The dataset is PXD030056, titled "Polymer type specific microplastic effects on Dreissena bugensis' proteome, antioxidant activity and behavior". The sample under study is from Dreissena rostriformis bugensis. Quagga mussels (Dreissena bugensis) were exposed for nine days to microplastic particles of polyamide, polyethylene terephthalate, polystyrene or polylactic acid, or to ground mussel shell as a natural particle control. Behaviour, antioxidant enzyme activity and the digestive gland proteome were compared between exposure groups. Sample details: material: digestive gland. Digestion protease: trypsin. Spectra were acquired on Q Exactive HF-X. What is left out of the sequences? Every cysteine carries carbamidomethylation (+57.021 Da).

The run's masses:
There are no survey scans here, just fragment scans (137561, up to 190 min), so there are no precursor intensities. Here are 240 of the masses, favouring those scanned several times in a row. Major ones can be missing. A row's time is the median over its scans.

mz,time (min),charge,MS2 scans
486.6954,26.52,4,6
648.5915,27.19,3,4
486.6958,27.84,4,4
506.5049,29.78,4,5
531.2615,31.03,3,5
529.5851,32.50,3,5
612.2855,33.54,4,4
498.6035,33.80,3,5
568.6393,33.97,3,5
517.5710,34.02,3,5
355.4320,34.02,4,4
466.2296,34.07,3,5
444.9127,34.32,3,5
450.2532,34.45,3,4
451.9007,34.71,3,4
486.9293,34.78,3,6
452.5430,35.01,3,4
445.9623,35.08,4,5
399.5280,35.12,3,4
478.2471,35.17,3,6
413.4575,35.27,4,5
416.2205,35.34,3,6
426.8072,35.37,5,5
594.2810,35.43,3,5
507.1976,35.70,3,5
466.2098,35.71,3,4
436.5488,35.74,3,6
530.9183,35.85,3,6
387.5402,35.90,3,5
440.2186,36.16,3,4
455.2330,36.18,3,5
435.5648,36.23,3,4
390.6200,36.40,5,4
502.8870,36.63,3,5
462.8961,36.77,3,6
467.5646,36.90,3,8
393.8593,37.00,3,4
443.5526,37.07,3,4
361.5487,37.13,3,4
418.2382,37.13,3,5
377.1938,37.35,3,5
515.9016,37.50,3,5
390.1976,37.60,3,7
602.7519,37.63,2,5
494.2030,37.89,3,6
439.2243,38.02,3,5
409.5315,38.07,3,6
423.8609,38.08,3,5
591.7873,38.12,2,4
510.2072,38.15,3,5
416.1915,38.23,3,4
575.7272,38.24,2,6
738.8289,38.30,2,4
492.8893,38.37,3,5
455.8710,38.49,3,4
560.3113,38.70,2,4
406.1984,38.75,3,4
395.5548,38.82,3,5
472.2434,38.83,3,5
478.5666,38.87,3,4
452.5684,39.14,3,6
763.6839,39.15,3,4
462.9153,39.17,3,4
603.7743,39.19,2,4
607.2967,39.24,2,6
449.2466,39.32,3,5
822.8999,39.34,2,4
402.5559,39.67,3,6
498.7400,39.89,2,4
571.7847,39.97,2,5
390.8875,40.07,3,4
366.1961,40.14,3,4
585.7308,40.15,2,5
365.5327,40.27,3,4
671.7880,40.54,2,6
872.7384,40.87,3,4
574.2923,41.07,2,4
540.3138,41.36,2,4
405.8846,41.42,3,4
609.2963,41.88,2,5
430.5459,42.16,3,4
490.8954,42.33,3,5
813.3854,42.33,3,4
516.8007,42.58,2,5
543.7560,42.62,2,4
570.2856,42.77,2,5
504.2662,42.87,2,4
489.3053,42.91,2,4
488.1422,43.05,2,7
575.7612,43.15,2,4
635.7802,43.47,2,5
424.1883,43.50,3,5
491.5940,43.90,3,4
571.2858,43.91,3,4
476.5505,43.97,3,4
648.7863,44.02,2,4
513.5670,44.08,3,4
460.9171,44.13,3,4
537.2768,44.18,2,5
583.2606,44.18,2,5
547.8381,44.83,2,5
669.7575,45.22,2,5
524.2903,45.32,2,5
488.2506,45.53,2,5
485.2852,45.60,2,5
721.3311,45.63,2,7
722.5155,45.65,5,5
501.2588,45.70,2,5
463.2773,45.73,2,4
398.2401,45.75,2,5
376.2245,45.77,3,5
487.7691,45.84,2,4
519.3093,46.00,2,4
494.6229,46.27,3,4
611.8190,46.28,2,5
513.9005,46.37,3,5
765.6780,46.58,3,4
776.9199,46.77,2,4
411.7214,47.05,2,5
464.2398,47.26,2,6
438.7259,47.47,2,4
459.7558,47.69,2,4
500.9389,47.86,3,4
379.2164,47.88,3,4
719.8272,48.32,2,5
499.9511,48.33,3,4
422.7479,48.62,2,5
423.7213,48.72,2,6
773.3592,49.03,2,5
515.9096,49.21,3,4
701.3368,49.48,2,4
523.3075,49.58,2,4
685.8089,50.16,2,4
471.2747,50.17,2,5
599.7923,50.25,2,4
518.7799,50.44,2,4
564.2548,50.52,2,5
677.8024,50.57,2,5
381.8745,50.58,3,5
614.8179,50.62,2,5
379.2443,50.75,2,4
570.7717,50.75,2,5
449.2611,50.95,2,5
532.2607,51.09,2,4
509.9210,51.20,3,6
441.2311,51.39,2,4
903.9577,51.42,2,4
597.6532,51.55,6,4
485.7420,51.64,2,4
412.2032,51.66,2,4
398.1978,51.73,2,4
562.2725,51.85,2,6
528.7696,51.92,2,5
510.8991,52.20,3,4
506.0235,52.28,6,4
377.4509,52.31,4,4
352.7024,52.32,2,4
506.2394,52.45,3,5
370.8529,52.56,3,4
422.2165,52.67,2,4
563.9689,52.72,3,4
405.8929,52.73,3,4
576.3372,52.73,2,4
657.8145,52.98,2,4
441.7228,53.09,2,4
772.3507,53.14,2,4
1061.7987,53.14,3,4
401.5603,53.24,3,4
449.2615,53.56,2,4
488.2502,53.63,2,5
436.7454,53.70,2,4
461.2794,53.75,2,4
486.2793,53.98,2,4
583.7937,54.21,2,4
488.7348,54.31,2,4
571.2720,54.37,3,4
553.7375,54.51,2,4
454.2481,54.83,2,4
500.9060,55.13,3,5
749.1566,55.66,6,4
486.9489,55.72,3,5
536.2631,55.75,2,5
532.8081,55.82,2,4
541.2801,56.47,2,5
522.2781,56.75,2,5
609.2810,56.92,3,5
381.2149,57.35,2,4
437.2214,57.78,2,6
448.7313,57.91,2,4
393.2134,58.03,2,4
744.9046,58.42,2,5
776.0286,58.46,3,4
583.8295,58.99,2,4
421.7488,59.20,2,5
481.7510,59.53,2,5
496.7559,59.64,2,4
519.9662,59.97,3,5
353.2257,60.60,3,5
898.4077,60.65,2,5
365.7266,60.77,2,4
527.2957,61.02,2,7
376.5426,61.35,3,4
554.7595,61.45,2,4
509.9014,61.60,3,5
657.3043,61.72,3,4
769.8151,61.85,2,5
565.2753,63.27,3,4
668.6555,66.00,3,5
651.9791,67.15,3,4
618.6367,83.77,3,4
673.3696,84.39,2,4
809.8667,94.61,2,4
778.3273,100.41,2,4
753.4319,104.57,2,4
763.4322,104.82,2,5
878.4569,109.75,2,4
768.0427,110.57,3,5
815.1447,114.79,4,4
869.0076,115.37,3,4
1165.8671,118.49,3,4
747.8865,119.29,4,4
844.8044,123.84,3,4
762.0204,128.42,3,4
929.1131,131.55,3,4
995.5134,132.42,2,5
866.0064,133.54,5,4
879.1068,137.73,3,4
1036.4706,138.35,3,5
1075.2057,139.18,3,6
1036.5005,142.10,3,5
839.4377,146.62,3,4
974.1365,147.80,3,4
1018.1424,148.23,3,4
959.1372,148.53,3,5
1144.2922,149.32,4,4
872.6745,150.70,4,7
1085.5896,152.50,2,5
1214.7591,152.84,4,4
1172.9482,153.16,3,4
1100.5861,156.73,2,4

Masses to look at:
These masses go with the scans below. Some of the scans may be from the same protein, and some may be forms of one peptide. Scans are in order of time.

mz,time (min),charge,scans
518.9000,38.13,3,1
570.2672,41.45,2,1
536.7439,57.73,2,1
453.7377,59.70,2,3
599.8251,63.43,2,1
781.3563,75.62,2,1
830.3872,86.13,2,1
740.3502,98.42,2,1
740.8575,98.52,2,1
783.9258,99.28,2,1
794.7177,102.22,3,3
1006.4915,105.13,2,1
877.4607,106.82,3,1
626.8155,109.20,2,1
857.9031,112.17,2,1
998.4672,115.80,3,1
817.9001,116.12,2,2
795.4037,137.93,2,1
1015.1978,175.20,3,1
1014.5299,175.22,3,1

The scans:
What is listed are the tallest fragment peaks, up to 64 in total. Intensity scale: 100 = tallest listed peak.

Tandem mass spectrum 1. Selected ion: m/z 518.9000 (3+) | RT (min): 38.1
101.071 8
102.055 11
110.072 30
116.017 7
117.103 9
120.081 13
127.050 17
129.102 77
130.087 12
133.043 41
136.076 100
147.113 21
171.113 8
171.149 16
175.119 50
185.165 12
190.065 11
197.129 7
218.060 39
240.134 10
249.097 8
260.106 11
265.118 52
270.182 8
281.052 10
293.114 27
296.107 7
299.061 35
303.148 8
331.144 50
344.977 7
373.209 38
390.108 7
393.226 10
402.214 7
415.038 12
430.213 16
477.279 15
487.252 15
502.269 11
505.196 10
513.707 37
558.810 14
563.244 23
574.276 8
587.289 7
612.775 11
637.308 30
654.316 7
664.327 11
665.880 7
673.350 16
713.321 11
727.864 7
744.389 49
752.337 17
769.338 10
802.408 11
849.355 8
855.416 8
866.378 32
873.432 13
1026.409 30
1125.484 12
Peak assignments: y1 175.119, y4 477.279, y5 637.308, y6 752.337, y7 866.378, y8 1026.409, y8^2 513.707, y9 1125.484, y9^2 563.244, y10^2 612.775, b2 218.060, b3 331.144, b4 430.213, y7-NH3 849.355, y8-NH3^2 505.196, a1 133.043, a2 190.065, a3 303.148, int GLV 270.182, int CND 390.108
Hits:
  CGLVVCNDCSSKR, 99%
Protein: Pleckstrin homology domain-containing family F member 2 (DPMN_015284, A0A9D4S3H6, Dreissena polymorpha)

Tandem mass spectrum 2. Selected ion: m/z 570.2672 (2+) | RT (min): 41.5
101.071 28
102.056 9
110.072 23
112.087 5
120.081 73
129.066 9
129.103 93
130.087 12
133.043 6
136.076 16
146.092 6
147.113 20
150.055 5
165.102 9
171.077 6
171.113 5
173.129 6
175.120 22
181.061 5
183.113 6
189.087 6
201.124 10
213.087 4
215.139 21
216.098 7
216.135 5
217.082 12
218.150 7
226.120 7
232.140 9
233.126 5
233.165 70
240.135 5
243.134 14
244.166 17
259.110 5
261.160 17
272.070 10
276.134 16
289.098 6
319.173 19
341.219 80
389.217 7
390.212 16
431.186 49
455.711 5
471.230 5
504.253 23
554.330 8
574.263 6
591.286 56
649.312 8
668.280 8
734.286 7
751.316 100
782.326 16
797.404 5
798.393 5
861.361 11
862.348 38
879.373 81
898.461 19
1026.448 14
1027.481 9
Peak assignments: y1 175.120, y2 232.140, y3 319.173, y4 390.212, y5 504.253, y6 591.286, y7 751.316, y8 879.373, y9 1026.448, b2 261.160, b3 389.217, y6-NH3 574.263, y7-NH3 734.286, y8-H2O 861.361, y8-NH3 862.348, y8-H2O^2 431.186, a2 233.165, int ASG 216.098, int FQ 276.134, int QC 289.098, imm(Q) 101.071, imm(R-NH3) 112.087, imm(F) 120.081, imm(C(cam)) 133.043
Hits:
  LFQCSNASGR, 99%
Protein: HP domain-containing protein (DPMN_188841, A0A9D4IBQ5, Dreissena polymorpha)

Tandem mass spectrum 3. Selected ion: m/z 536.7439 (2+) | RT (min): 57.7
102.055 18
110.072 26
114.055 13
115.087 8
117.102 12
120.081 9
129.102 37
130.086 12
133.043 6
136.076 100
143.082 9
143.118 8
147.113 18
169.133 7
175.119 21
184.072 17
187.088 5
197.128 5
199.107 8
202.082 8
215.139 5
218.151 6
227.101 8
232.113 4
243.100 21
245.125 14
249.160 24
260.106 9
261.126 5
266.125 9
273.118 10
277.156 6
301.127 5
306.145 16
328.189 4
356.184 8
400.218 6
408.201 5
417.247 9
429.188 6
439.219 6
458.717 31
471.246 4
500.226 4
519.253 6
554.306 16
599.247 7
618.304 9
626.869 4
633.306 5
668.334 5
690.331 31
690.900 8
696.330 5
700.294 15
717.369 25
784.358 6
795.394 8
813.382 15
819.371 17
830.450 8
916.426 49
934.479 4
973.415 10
Peak assignments: y1 147.113, y3 439.219, y4 599.247, y5 700.294, y6 813.382, y7 973.415, b2 260.106, y1-H2O 129.102, y1-NH3 130.086, a2 232.113, imm(E) 102.055, imm(C(cam)) 133.043, imm(Y) 136.076
Hits:
  VCLTCYEK, 99%
Protein: Pleckstrin homology domain-containing family F member 2 (DPMN_015284, A0A9D4S3H6, Dreissena polymorpha)

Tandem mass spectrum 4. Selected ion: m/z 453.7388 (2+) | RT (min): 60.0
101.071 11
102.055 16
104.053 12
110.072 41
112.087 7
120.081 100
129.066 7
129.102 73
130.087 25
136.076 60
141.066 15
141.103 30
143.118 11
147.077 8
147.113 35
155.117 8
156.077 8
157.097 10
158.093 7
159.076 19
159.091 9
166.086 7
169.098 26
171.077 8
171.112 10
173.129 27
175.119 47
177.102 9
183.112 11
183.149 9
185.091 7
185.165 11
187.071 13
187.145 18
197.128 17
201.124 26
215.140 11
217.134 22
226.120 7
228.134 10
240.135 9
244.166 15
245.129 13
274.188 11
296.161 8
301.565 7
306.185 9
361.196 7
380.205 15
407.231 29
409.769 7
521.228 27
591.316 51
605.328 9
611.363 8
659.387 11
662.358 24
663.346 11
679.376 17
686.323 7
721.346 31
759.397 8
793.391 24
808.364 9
Peak assignments: y1 147.113, y3 407.231, y5 591.316, y5^2 296.161, y6 662.358, y7 759.397, y7^2 380.205, b2 245.129, y1-H2O 129.102, y1-NH3 130.087, a2 217.134, imm(F) 120.081, imm(Y) 136.076
Hits:
  FPAPSPYK, 80%
Protein: Large ribosomal subunit protein mL51 (DPMN_037561, A0A9D4RMY7, Dreissena polymorpha), if the peptide is right

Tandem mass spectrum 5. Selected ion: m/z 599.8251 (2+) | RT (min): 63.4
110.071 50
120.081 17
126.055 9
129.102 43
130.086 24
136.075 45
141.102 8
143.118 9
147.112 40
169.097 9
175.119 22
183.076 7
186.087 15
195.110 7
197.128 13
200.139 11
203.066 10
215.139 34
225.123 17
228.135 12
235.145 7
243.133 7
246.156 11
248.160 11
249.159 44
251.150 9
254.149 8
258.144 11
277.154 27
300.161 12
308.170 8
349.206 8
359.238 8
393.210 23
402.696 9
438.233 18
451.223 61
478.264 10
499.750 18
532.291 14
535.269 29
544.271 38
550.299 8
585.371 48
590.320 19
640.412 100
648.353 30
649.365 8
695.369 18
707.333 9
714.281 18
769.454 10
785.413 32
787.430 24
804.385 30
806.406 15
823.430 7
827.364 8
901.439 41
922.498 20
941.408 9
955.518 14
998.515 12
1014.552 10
Peak assignments: y1 147.112, y3 438.233, y6 695.369, y7 823.430, y8 922.498, b2 277.154, y1-H2O 129.102, y1-NH3 130.086, y2-NH3 258.144, y7-NH3 806.406, a2 249.159, imm(Y) 136.075
Hits:
  IYVQSGIYQK, 99%
Protein: 2-aminomuconic semialdehyde dehydrogenase (DPMN_005712, A0A9D4MT96, Dreissena polymorpha)

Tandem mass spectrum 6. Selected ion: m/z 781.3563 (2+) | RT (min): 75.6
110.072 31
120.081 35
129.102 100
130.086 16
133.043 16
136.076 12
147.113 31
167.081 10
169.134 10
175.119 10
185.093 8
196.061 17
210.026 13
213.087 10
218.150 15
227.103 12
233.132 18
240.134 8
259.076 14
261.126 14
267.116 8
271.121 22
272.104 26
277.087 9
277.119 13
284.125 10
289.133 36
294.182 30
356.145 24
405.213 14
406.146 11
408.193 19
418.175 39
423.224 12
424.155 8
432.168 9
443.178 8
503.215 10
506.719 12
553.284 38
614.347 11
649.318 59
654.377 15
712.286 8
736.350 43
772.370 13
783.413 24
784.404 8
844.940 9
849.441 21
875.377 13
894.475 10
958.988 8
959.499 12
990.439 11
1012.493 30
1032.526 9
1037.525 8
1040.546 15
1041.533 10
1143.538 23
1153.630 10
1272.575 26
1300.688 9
Peak assignments: y1 147.113, y2 294.182, y3 423.224, y5 649.318, y6 736.350, y7 849.441, y8 1012.493, y9 1143.538, y10 1272.575, b2 289.133, b3 418.175, b5 712.286, y1-H2O 129.102, y1-NH3 130.086, y3-H2O 405.213, b2-H2O 271.121, b2-NH3 272.104, a1 133.043, int SP-H2O 167.081, int SP 185.093, int PE 227.103, int EF 277.119, int PEE 356.145, int EMY-H2O 406.146, int MYL 408.193, int EMY 424.155, int SPEE 443.178, int PEEF 503.215, imm(F) 120.081, imm(Y) 136.076
Hits:
  CKEMYLSPEEFK isolated at M+1, 99%
Protein: HP domain-containing protein (DPMN_188841, A0A9D4IBQ5, Dreissena polymorpha)

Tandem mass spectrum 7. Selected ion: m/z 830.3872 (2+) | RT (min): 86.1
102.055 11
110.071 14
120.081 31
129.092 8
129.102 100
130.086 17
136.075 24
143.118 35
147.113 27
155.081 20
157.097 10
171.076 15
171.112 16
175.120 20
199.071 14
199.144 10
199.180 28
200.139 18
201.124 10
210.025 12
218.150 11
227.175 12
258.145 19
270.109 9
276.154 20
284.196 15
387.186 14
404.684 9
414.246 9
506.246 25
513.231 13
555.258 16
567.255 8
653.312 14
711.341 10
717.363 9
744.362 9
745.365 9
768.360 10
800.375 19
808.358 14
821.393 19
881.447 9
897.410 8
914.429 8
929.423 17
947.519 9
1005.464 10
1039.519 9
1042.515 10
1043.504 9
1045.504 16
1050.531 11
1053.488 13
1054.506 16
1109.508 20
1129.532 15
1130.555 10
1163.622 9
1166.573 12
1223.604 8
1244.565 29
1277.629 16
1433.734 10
Peak assignments: y1 147.113, y2 276.154, y4 506.246, y5 653.312, y6 800.375, y7 929.423, y8 1042.515, y9 1129.532, y10 1244.565, y1-H2O 129.102, y1-NH3 130.086, y2-H2O 258.145, y3-H2O 387.186, b2-H2O 199.071, b3-H2O 270.109, b5-H2O 513.231, a1 102.055, precursor-H2O^2 821.393, imm(F) 120.081
Hits:
  ESAKDSIEFFTEEK, 99%
Protein: 2-aminomuconic semialdehyde dehydrogenase (DPMN_005712, A0A9D4MT96, Dreissena polymorpha)

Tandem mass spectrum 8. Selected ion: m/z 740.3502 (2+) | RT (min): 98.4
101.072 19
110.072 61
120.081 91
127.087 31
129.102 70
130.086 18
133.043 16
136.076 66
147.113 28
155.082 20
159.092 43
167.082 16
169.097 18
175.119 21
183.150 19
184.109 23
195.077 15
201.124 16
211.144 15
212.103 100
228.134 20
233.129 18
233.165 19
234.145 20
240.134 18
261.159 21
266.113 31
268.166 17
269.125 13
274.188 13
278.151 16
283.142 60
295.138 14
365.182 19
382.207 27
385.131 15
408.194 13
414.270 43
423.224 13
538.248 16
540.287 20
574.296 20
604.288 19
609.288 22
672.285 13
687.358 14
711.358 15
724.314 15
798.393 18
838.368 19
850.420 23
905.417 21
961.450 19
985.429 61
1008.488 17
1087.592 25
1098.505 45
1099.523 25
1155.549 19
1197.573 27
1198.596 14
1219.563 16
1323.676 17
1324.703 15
Peak assignments: y1 147.113, y3 423.224, y4 538.248, y5 609.288, y6 724.314, y7 838.368, y8 985.429, y9 1098.505, y10 1197.573, b2 212.103, b3 283.142, b4 382.207, y1-H2O 129.102, y1-NH3 130.086, b2-NH3 195.077, b3-NH3 266.113, b4-NH3 365.182, a2 184.109, int PAV 268.166, imm(F) 120.081
Hits:
  NPAVIFNDADFEK, 90%
Protein: 2-aminomuconic semialdehyde dehydrogenase (DPMN_005712, A0A9D4MT96, Dreissena polymorpha)

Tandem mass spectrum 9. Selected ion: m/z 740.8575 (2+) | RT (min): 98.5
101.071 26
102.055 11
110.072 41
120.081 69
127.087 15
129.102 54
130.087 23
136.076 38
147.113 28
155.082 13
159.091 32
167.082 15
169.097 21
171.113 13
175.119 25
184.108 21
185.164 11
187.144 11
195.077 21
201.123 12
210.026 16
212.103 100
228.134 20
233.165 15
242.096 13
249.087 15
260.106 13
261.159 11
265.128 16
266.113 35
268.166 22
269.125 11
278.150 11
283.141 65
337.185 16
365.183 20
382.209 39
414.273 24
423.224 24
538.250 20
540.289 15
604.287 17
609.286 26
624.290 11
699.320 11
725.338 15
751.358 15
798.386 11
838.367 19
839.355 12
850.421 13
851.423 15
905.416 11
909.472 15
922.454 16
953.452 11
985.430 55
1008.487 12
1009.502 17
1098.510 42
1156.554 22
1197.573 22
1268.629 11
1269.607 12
Peak assignments: y1 147.113, y3 423.224, y4 538.250, y5 609.286, y7 838.367, y8 985.430, y9 1098.510, y10 1197.573, y11 1268.629, b2 212.103, b3 283.141, b4 382.209, y1-H2O 129.102, y1-NH3 130.087, b2-NH3 195.077, b3-H2O 265.128, b3-NH3 266.113, b4-NH3 365.183, a2 184.108, int PA 169.097, int AV 171.113, int IF-CO 233.165, int IF 261.159, int PAV 268.166, imm(E) 102.055, imm(F) 120.081
Hits:
  NPAVIFNDADFEK isolated at M+1, 99%
Protein: 2-aminomuconic semialdehyde dehydrogenase (DPMN_005712, A0A9D4MT96, Dreissena polymorpha)

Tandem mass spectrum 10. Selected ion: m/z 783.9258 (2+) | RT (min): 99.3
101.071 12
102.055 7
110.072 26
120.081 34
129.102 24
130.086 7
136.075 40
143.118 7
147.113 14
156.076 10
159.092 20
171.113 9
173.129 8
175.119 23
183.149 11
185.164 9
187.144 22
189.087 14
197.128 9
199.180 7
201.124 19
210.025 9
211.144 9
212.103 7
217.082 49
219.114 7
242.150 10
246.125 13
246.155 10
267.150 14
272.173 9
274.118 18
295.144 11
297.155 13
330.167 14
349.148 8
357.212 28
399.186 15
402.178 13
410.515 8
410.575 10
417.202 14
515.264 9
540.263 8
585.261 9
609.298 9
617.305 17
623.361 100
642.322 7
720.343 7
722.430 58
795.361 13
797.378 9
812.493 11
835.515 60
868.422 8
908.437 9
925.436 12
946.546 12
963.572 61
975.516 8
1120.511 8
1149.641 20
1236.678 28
Peak assignments: nothing assigned
Hits: unassigned

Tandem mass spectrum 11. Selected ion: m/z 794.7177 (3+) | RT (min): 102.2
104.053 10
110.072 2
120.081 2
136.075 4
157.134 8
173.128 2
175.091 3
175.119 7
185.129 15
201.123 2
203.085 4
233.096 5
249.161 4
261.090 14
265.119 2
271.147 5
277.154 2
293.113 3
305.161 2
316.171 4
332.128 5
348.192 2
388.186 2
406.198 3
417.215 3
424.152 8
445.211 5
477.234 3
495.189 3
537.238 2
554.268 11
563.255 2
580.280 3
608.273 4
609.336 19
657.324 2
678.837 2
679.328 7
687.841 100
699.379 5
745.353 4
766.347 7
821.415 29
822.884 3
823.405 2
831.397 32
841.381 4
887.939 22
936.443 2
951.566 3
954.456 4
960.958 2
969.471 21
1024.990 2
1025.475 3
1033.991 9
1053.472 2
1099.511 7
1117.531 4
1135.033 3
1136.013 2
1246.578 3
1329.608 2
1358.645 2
Peak assignments: y1 175.119, y5 609.336, y7 821.415, y8 936.443, y12^2 687.841, y13^2 745.353, y15^2 831.397, y16^2 887.939, y17^2 969.471, y18^2 1033.991, y19^2 1099.511, y20^2 1135.033, b2 185.129, b3 316.171, b4 445.211, b5 608.273, y2-NH3 305.161, y12-H2O^2 678.837, y12-NH3^2 679.328, y15-NH3^2 822.884, y17-NH3^2 960.958, y18-H2O^2 1024.990, y18-NH3^2 1025.475, a2 157.134, a4 417.215, a5 580.280, int AM-CO 175.091, int AM 203.085, int ME-CO 233.096, int YI-CO 249.161, int ME 261.090, int EY-CO 265.119, int YI 277.154, int EY 293.113, int AME 332.128, int YIA 348.192, int EYI-H2O 388.186, int EYI 406.198, int MEY 424.152, int EYIA 477.234, int AMEY 495.189, int MEYI 537.238, int PANRD 554.268, imm(M) 104.053, imm(F) 120.081, imm(Y) 136.075
Hits:
  LAMEYIATDPANRDPDTSVFR, 99%
Protein: HP domain-containing protein (DPMN_188841, A0A9D4IBQ5, Dreissena polymorpha)

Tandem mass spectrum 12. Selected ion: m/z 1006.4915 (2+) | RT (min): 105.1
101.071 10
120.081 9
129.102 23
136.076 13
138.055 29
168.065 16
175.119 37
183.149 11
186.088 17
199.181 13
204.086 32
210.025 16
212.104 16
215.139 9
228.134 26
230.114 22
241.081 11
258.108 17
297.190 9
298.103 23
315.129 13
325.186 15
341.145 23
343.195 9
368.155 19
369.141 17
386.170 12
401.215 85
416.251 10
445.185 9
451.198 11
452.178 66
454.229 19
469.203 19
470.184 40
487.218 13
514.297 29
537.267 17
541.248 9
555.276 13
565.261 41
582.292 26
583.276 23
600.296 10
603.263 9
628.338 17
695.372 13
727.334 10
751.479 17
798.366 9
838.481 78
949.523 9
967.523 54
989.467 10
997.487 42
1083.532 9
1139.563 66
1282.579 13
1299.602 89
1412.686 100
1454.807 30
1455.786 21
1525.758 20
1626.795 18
Peak assignments: y1 175.119, y3 401.215, y4 514.297, y5 628.338, y7 838.481, y8 967.523, y10 1139.563, y11 1299.602, y12 1412.686, y13 1525.758, y14 1626.795, b2 258.108, b3 315.129, b4 386.170, b5 487.218, b6 600.296, y8-H2O 949.523, y11-NH3 1282.579, b2-NH3 241.081, b3-NH3 298.103, b4-H2O 368.155, b4-NH3 369.141, b5-H2O 469.203, b5-NH3 470.184, b6-H2O 582.292, b6-NH3 583.276, b7-H2O 695.372, a1 101.071, a2 230.114, precursor-H2O^2 997.487, int TI 215.139, int LN 228.134, int PLN 325.186, int GATI 343.195, int EPLN 454.229
Hits:
  QEGATILCGDEPLNLPER, 99%
Protein: 2-aminomuconic semialdehyde dehydrogenase (DPMN_005712, A0A9D4MT96, Dreissena polymorpha)

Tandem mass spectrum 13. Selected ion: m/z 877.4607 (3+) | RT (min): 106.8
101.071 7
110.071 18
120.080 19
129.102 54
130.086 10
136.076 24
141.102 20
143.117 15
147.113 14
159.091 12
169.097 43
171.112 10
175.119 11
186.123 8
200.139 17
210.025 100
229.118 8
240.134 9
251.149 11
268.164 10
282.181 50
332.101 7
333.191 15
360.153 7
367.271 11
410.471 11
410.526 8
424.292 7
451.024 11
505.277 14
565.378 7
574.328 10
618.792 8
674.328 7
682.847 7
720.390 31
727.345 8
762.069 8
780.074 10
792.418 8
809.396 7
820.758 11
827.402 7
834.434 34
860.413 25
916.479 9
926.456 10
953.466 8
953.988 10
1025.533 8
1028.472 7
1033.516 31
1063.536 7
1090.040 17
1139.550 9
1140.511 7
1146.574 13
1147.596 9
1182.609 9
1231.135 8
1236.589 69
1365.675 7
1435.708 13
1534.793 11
Peak assignments: y1 147.113, y2 333.191, y4 505.277, y7 792.418, y10 1139.550, y11 1236.589, y11^2 618.792, y12^2 682.847, y13 1435.708, y14 1534.793, y19^2 1033.516, y20^2 1090.040, y21^2 1146.574, y23^3 820.758, b2 171.112, b3 268.164, b6 565.378, b21^2 1063.536, y1-H2O 129.102, y1-NH3 130.086, y12-NH3^2 674.328, y17-NH3^2 916.479, a2 143.117, int APA 240.134, int PAL 282.181, int CGN 332.101, imm(W) 159.091
Hits:
  VAPALICGNTVVAKPSEMTSVTAWK, 99%
Protein: 2-aminomuconic semialdehyde dehydrogenase (DPMN_005712, A0A9D4MT96, Dreissena polymorpha)

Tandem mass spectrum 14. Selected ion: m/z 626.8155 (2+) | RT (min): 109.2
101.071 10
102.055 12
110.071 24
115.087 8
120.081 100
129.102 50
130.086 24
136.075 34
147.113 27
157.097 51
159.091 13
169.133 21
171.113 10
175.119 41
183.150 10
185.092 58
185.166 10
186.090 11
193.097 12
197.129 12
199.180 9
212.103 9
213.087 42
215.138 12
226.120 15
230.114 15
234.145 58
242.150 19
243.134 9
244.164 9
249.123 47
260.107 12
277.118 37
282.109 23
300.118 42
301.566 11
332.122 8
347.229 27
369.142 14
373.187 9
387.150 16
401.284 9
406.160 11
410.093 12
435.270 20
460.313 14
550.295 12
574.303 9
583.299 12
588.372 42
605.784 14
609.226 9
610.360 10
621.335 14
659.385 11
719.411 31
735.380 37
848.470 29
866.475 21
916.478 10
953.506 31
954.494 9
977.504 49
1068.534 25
Peak assignments: y1 147.113, y2 234.145, y3 347.229, y4 460.313, y6 588.372, y7 719.411, y8 866.475, y9 953.506, y10 1068.534, y11^2 583.299, b2 185.092, b3 300.118, b4 387.150, y1-H2O 129.102, y1-NH3 130.086, y8-H2O 848.470, b3-H2O 282.109, b4-H2O 369.142, a2 157.097, int PD 213.087, int GAL 242.150, int MGA 260.107, int MGAL 373.187, imm(F) 120.081
Hits:
  SPDSFMGALISK, 99%
Protein: 2-aminomuconic semialdehyde dehydrogenase (DPMN_005712, A0A9D4MT96, Dreissena polymorpha)
Looks chimeric with: FEELNADLFR (2+, m/z 627.31): y1 175.119, b2 277.118, b3 406.160, y3 435.270, y4 550.295, y5 621.335, y6 735.380, y8 977.504

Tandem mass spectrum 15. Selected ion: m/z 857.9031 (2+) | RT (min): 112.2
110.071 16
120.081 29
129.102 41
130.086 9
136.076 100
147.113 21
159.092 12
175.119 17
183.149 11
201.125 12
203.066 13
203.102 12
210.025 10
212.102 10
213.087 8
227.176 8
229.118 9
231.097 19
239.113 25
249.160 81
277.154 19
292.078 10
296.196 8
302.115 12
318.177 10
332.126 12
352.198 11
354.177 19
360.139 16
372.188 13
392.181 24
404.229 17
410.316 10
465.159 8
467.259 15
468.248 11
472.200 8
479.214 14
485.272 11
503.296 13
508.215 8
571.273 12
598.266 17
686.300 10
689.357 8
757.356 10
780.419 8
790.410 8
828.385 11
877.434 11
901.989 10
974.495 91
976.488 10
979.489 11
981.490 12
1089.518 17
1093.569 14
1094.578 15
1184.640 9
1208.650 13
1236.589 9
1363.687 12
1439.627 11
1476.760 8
Peak assignments: y1 147.113, y3 404.229, y4 503.296, y6 689.357, y7 790.410, y8 877.434, y9 974.495, y10 1089.518, y11 1236.589, b2 277.154, b3 392.181, b4 479.214, y1-H2O 129.102, y1-NH3 130.086, y2-NH3 201.125, a2 249.160, int DS 203.066, int DP 213.087, int LD 229.118, int DSFD 465.159, int PSTGE 472.200, int PSTGEV 571.273, imm(F) 120.081, imm(Y) 136.076, imm(W) 159.092
Hits:
  YLDSFDPSTGEVWAK, 99%
Protein: 2-aminomuconic semialdehyde dehydrogenase (DPMN_005712, A0A9D4MT96, Dreissena polymorpha)

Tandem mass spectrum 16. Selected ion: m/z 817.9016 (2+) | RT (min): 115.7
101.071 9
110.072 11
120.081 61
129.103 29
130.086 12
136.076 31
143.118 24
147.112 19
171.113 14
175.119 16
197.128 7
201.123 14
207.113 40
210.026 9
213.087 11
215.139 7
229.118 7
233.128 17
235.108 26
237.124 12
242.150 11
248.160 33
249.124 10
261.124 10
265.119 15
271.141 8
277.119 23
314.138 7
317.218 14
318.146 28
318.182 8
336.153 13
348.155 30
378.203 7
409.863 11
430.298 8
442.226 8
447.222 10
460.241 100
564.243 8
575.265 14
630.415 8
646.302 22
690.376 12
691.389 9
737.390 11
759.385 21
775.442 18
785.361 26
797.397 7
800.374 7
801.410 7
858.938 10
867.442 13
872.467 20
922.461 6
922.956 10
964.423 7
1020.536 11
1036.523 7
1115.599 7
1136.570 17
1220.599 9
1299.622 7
Peak assignments: y1 147.112, y2 248.160, y4 460.241, y5 575.265, y6 646.302, y7 759.385, y8 872.467, y10 1136.570, b2 235.108, b3 336.153, y1-H2O 129.103, y1-NH3 130.086, y4-H2O 442.226, b3-H2O 318.146, a2 207.113, int DP 213.087, int TY-CO 237.124, int FT 249.124, int TY 265.119, int TYL 378.203, imm(F) 120.081, imm(Y) 136.076
Hits:
  SFTYTYLLADPDTK, 99%
Protein: Uncharacterized protein (DPMN_077571, A0A9D3YKQ9, Dreissena polymorpha)
Looks chimeric with: AVFEAAQPYTDAANAHYSILGLK (3+, m/z 817.42): b2 171.113, y3 317.218, b3 318.182, y4 430.298, b4 447.222, y6 630.415

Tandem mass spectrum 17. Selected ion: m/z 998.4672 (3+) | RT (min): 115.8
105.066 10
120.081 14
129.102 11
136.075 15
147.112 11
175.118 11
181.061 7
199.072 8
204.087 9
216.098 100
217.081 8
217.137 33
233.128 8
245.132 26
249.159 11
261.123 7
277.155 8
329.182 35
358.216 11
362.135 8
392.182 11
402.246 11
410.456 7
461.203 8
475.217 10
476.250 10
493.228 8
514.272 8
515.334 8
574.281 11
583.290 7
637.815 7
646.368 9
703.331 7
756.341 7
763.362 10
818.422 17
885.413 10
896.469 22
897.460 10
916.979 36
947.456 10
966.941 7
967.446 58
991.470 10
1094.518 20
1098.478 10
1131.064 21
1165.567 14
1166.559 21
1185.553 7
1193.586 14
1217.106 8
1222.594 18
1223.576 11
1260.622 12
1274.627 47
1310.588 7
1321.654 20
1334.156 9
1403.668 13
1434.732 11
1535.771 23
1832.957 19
Peak assignments: y1 175.118, y3 402.246, y4 515.334, y5 646.368, y7 896.469, y10 1165.567, y10^2 583.290, y11 1222.594, b2 245.132, b3 358.216, b21^2 991.470, y10-H2O^2 574.281, a2 217.137, imm(F) 120.081, imm(Y) 136.075
Hits:
  MIIFSGGHAGWSGGPSNNGPGDSYMLQVR isolated at M+1, 80%
  MIIFSGGHAGWSGGPSNN(deam)GPGDSYMLQVR, 10%
Protein: HP domain-containing protein (DPMN_188841, A0A9D4IBQ5, Dreissena polymorpha)

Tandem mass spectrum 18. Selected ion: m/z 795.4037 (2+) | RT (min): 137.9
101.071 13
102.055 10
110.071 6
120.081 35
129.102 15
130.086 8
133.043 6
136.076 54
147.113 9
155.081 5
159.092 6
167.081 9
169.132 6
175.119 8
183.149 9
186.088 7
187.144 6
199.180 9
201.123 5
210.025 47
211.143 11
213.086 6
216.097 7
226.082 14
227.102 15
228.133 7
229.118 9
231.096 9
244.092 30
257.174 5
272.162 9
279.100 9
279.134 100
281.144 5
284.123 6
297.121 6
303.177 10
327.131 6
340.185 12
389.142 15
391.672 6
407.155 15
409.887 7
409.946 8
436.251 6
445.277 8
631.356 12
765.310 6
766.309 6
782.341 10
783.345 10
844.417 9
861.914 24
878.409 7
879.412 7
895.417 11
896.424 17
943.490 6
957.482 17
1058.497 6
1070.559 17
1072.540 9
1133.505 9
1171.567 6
Peak assignments: y1 147.113, y4 445.277, y5 631.356, y7 957.482, y8 1070.559, b2 244.092, b3 407.155, y1-H2O 129.102, y1-NH3 130.086, b2-H2O 226.082, b3-H2O 389.142, a1 102.055, a2 216.097, imm(Q) 101.071, imm(Y) 136.076, imm(W) 159.092
Hits:
  ENYIIYYWQGLK, 99%
Protein: HP domain-containing protein (DPMN_188841, A0A9D4IBQ5, Dreissena polymorpha)

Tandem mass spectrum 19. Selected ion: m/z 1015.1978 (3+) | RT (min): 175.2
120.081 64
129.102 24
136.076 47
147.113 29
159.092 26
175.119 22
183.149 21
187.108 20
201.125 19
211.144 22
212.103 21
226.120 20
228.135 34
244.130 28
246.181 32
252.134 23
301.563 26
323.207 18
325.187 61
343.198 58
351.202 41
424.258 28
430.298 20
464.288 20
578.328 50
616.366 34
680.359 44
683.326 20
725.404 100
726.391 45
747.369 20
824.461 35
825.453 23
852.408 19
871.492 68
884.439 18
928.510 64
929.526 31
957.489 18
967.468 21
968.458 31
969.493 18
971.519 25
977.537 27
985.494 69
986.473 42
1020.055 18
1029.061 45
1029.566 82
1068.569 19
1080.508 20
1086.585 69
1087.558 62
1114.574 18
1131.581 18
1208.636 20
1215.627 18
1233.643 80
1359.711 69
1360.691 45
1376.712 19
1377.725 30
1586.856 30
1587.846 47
Peak assignments: y1 147.113, y2 246.181, y4 430.298, y6 616.366, y9 871.492, y10 928.510, y11 1029.566, y12 1086.585, y13 1233.643, y21^2 1029.061, b10 985.494, y1-H2O 129.102, y12-H2O 1068.569, y13-H2O 1215.627, y20-H2O^2 971.519, y21-H2O^2 1020.055, b10-H2O 967.468, b10-NH3 968.458, int PPG 252.134, int PPGV 351.202, int PPGVL 464.288, int PPGVLN 578.328, imm(F) 120.081
Hits:
  LGEVCNAAGLPPGVLNFVFGTGPSAGEAIVK isolated at M+2, 90%
Protein: a variant or close relative of 2-aminomuconic semialdehyde dehydrogenase (DPMN_005712, A0A9D4MT96, Dreissena polymorpha)

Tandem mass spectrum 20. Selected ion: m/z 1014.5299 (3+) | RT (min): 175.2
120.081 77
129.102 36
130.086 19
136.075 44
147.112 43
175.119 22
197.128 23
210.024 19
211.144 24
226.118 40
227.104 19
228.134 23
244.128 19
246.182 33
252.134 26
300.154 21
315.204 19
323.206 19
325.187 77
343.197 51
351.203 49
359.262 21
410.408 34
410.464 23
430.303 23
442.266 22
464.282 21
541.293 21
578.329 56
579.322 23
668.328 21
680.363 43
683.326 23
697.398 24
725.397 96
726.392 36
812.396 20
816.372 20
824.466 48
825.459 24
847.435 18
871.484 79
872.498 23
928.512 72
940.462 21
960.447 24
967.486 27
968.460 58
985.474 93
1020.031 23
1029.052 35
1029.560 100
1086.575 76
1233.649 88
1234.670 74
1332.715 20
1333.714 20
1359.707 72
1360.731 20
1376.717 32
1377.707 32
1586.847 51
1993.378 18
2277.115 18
Peak assignments: y1 147.112, y2 246.182, y3 359.262, y4 430.303, y9 871.484, y10 928.512, y11 1029.560, y12 1086.575, y13 1233.649, y14 1332.715, y21^2 1029.052, b3 300.154, b10 985.474, y1-H2O 129.102, y1-NH3 130.086, y21-H2O^2 1020.031, b10-NH3 968.460, int PPG 252.134, int PPGV 351.203, int PPGVL 464.282, int PPGVLN 578.329, imm(F) 120.081, y14 isotope 1333.714
Hits:
  LGEVCNAAGLPPGVLNFVFGTGPSAGEAIVK, 90%
Protein: a variant or close relative of 2-aminomuconic semialdehyde dehydrogenase (DPMN_005712, A0A9D4MT96, Dreissena polymorpha)

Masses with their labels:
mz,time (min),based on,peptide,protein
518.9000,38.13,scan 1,CGLVVCNDCSSKR,Pleckstrin homology domain-containing family F member 2 (A0A9D4S3H6)
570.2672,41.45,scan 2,LFQCSNASGR,HP domain-containing protein (A0A9D4IBQ5)
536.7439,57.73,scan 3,VCLTCYEK,Pleckstrin homology domain-containing family F member 2 (A0A9D4S3H6)
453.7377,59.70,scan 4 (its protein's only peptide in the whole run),FPAPSPYK (uncertain),"Large ribosomal subunit protein mL51 (A0A9D4RMY7), if the peptide is right (rests on one peptide)"
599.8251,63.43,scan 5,IYVQSGIYQK,2-aminomuconic semialdehyde dehydrogenase (A0A9D4MT96)
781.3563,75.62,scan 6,CKEMYLSPEEFK isolated at M+1,HP domain-containing protein (A0A9D4IBQ5)
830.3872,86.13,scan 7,ESAKDSIEFFTEEK,2-aminomuconic semialdehyde dehydrogenase (A0A9D4MT96)
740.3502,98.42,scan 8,NPAVIFNDADFEK,2-aminomuconic semialdehyde dehydrogenase (A0A9D4MT96)
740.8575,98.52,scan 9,NPAVIFNDADFEK isolated at M+1,2-aminomuconic semialdehyde dehydrogenase (A0A9D4MT96)
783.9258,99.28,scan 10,no label,-
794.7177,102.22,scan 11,LAMEYIATDPANRDPDTSVFR,HP domain-containing protein (A0A9D4IBQ5)
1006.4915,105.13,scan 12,QEGATILCGDEPLNLPER,2-aminomuconic semialdehyde dehydrogenase (A0A9D4MT96)
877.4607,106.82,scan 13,VAPALICGNTVVAKPSEMTSVTAWK,2-aminomuconic semialdehyde dehydrogenase (A0A9D4MT96)
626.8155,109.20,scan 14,SPDSFMGALISK,2-aminomuconic semialdehyde dehydrogenase (A0A9D4MT96)
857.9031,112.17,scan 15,YLDSFDPSTGEVWAK,2-aminomuconic semialdehyde dehydrogenase (A0A9D4MT96)
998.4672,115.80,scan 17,MIIFSGGHAGWSGGPSNNGPGDSYMLQVR isolated at M+1 (uncertain),HP domain-containing protein (A0A9D4IBQ5)
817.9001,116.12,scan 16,SFTYTYLLADPDTK,Uncharacterized protein (A0A9D3YKQ9)
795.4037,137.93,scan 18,ENYIIYYWQGLK,HP domain-containing protein (A0A9D4IBQ5)
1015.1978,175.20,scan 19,LGEVCNAAGLPPGVLNFVFGTGPSAGEAIVK isolated at M+2,a variant or close relative of 2-aminomuconic semialdehyde dehydrogenase (A0A9D4MT96)
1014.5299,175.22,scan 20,LGEVCNAAGLPPGVLNFVFGTGPSAGEAIVK,a variant or close relative of 2-aminomuconic semialdehyde dehydrogenase (A0A9D4MT96)

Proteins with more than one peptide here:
- Scans 1 and 3: 2 peptides of Pleckstrin homology domain-containing family F member 2 (DPMN_015284, A0A9D4S3H6, Dreissena polymorpha). These scans cover residues 135-147 and 160-167 of its 183 residues.
- Scans 2, 6, 11, 17 and 18: 5 peptides of HP domain-containing protein (DPMN_188841, A0A9D4IBQ5, Dreissena polymorpha). These scans cover residues 466-477, 523-551, 650-659, 706-726 and 809-820 of its 848 residues.
- Scans 5, 7, 8, 9, 12, 13, 14, 15, 19 and 20: 8 peptides of 2-aminomuconic semialdehyde dehydrogenase (DPMN_005712, A0A9D4MT96, Dreissena polymorpha) or of its close relatives.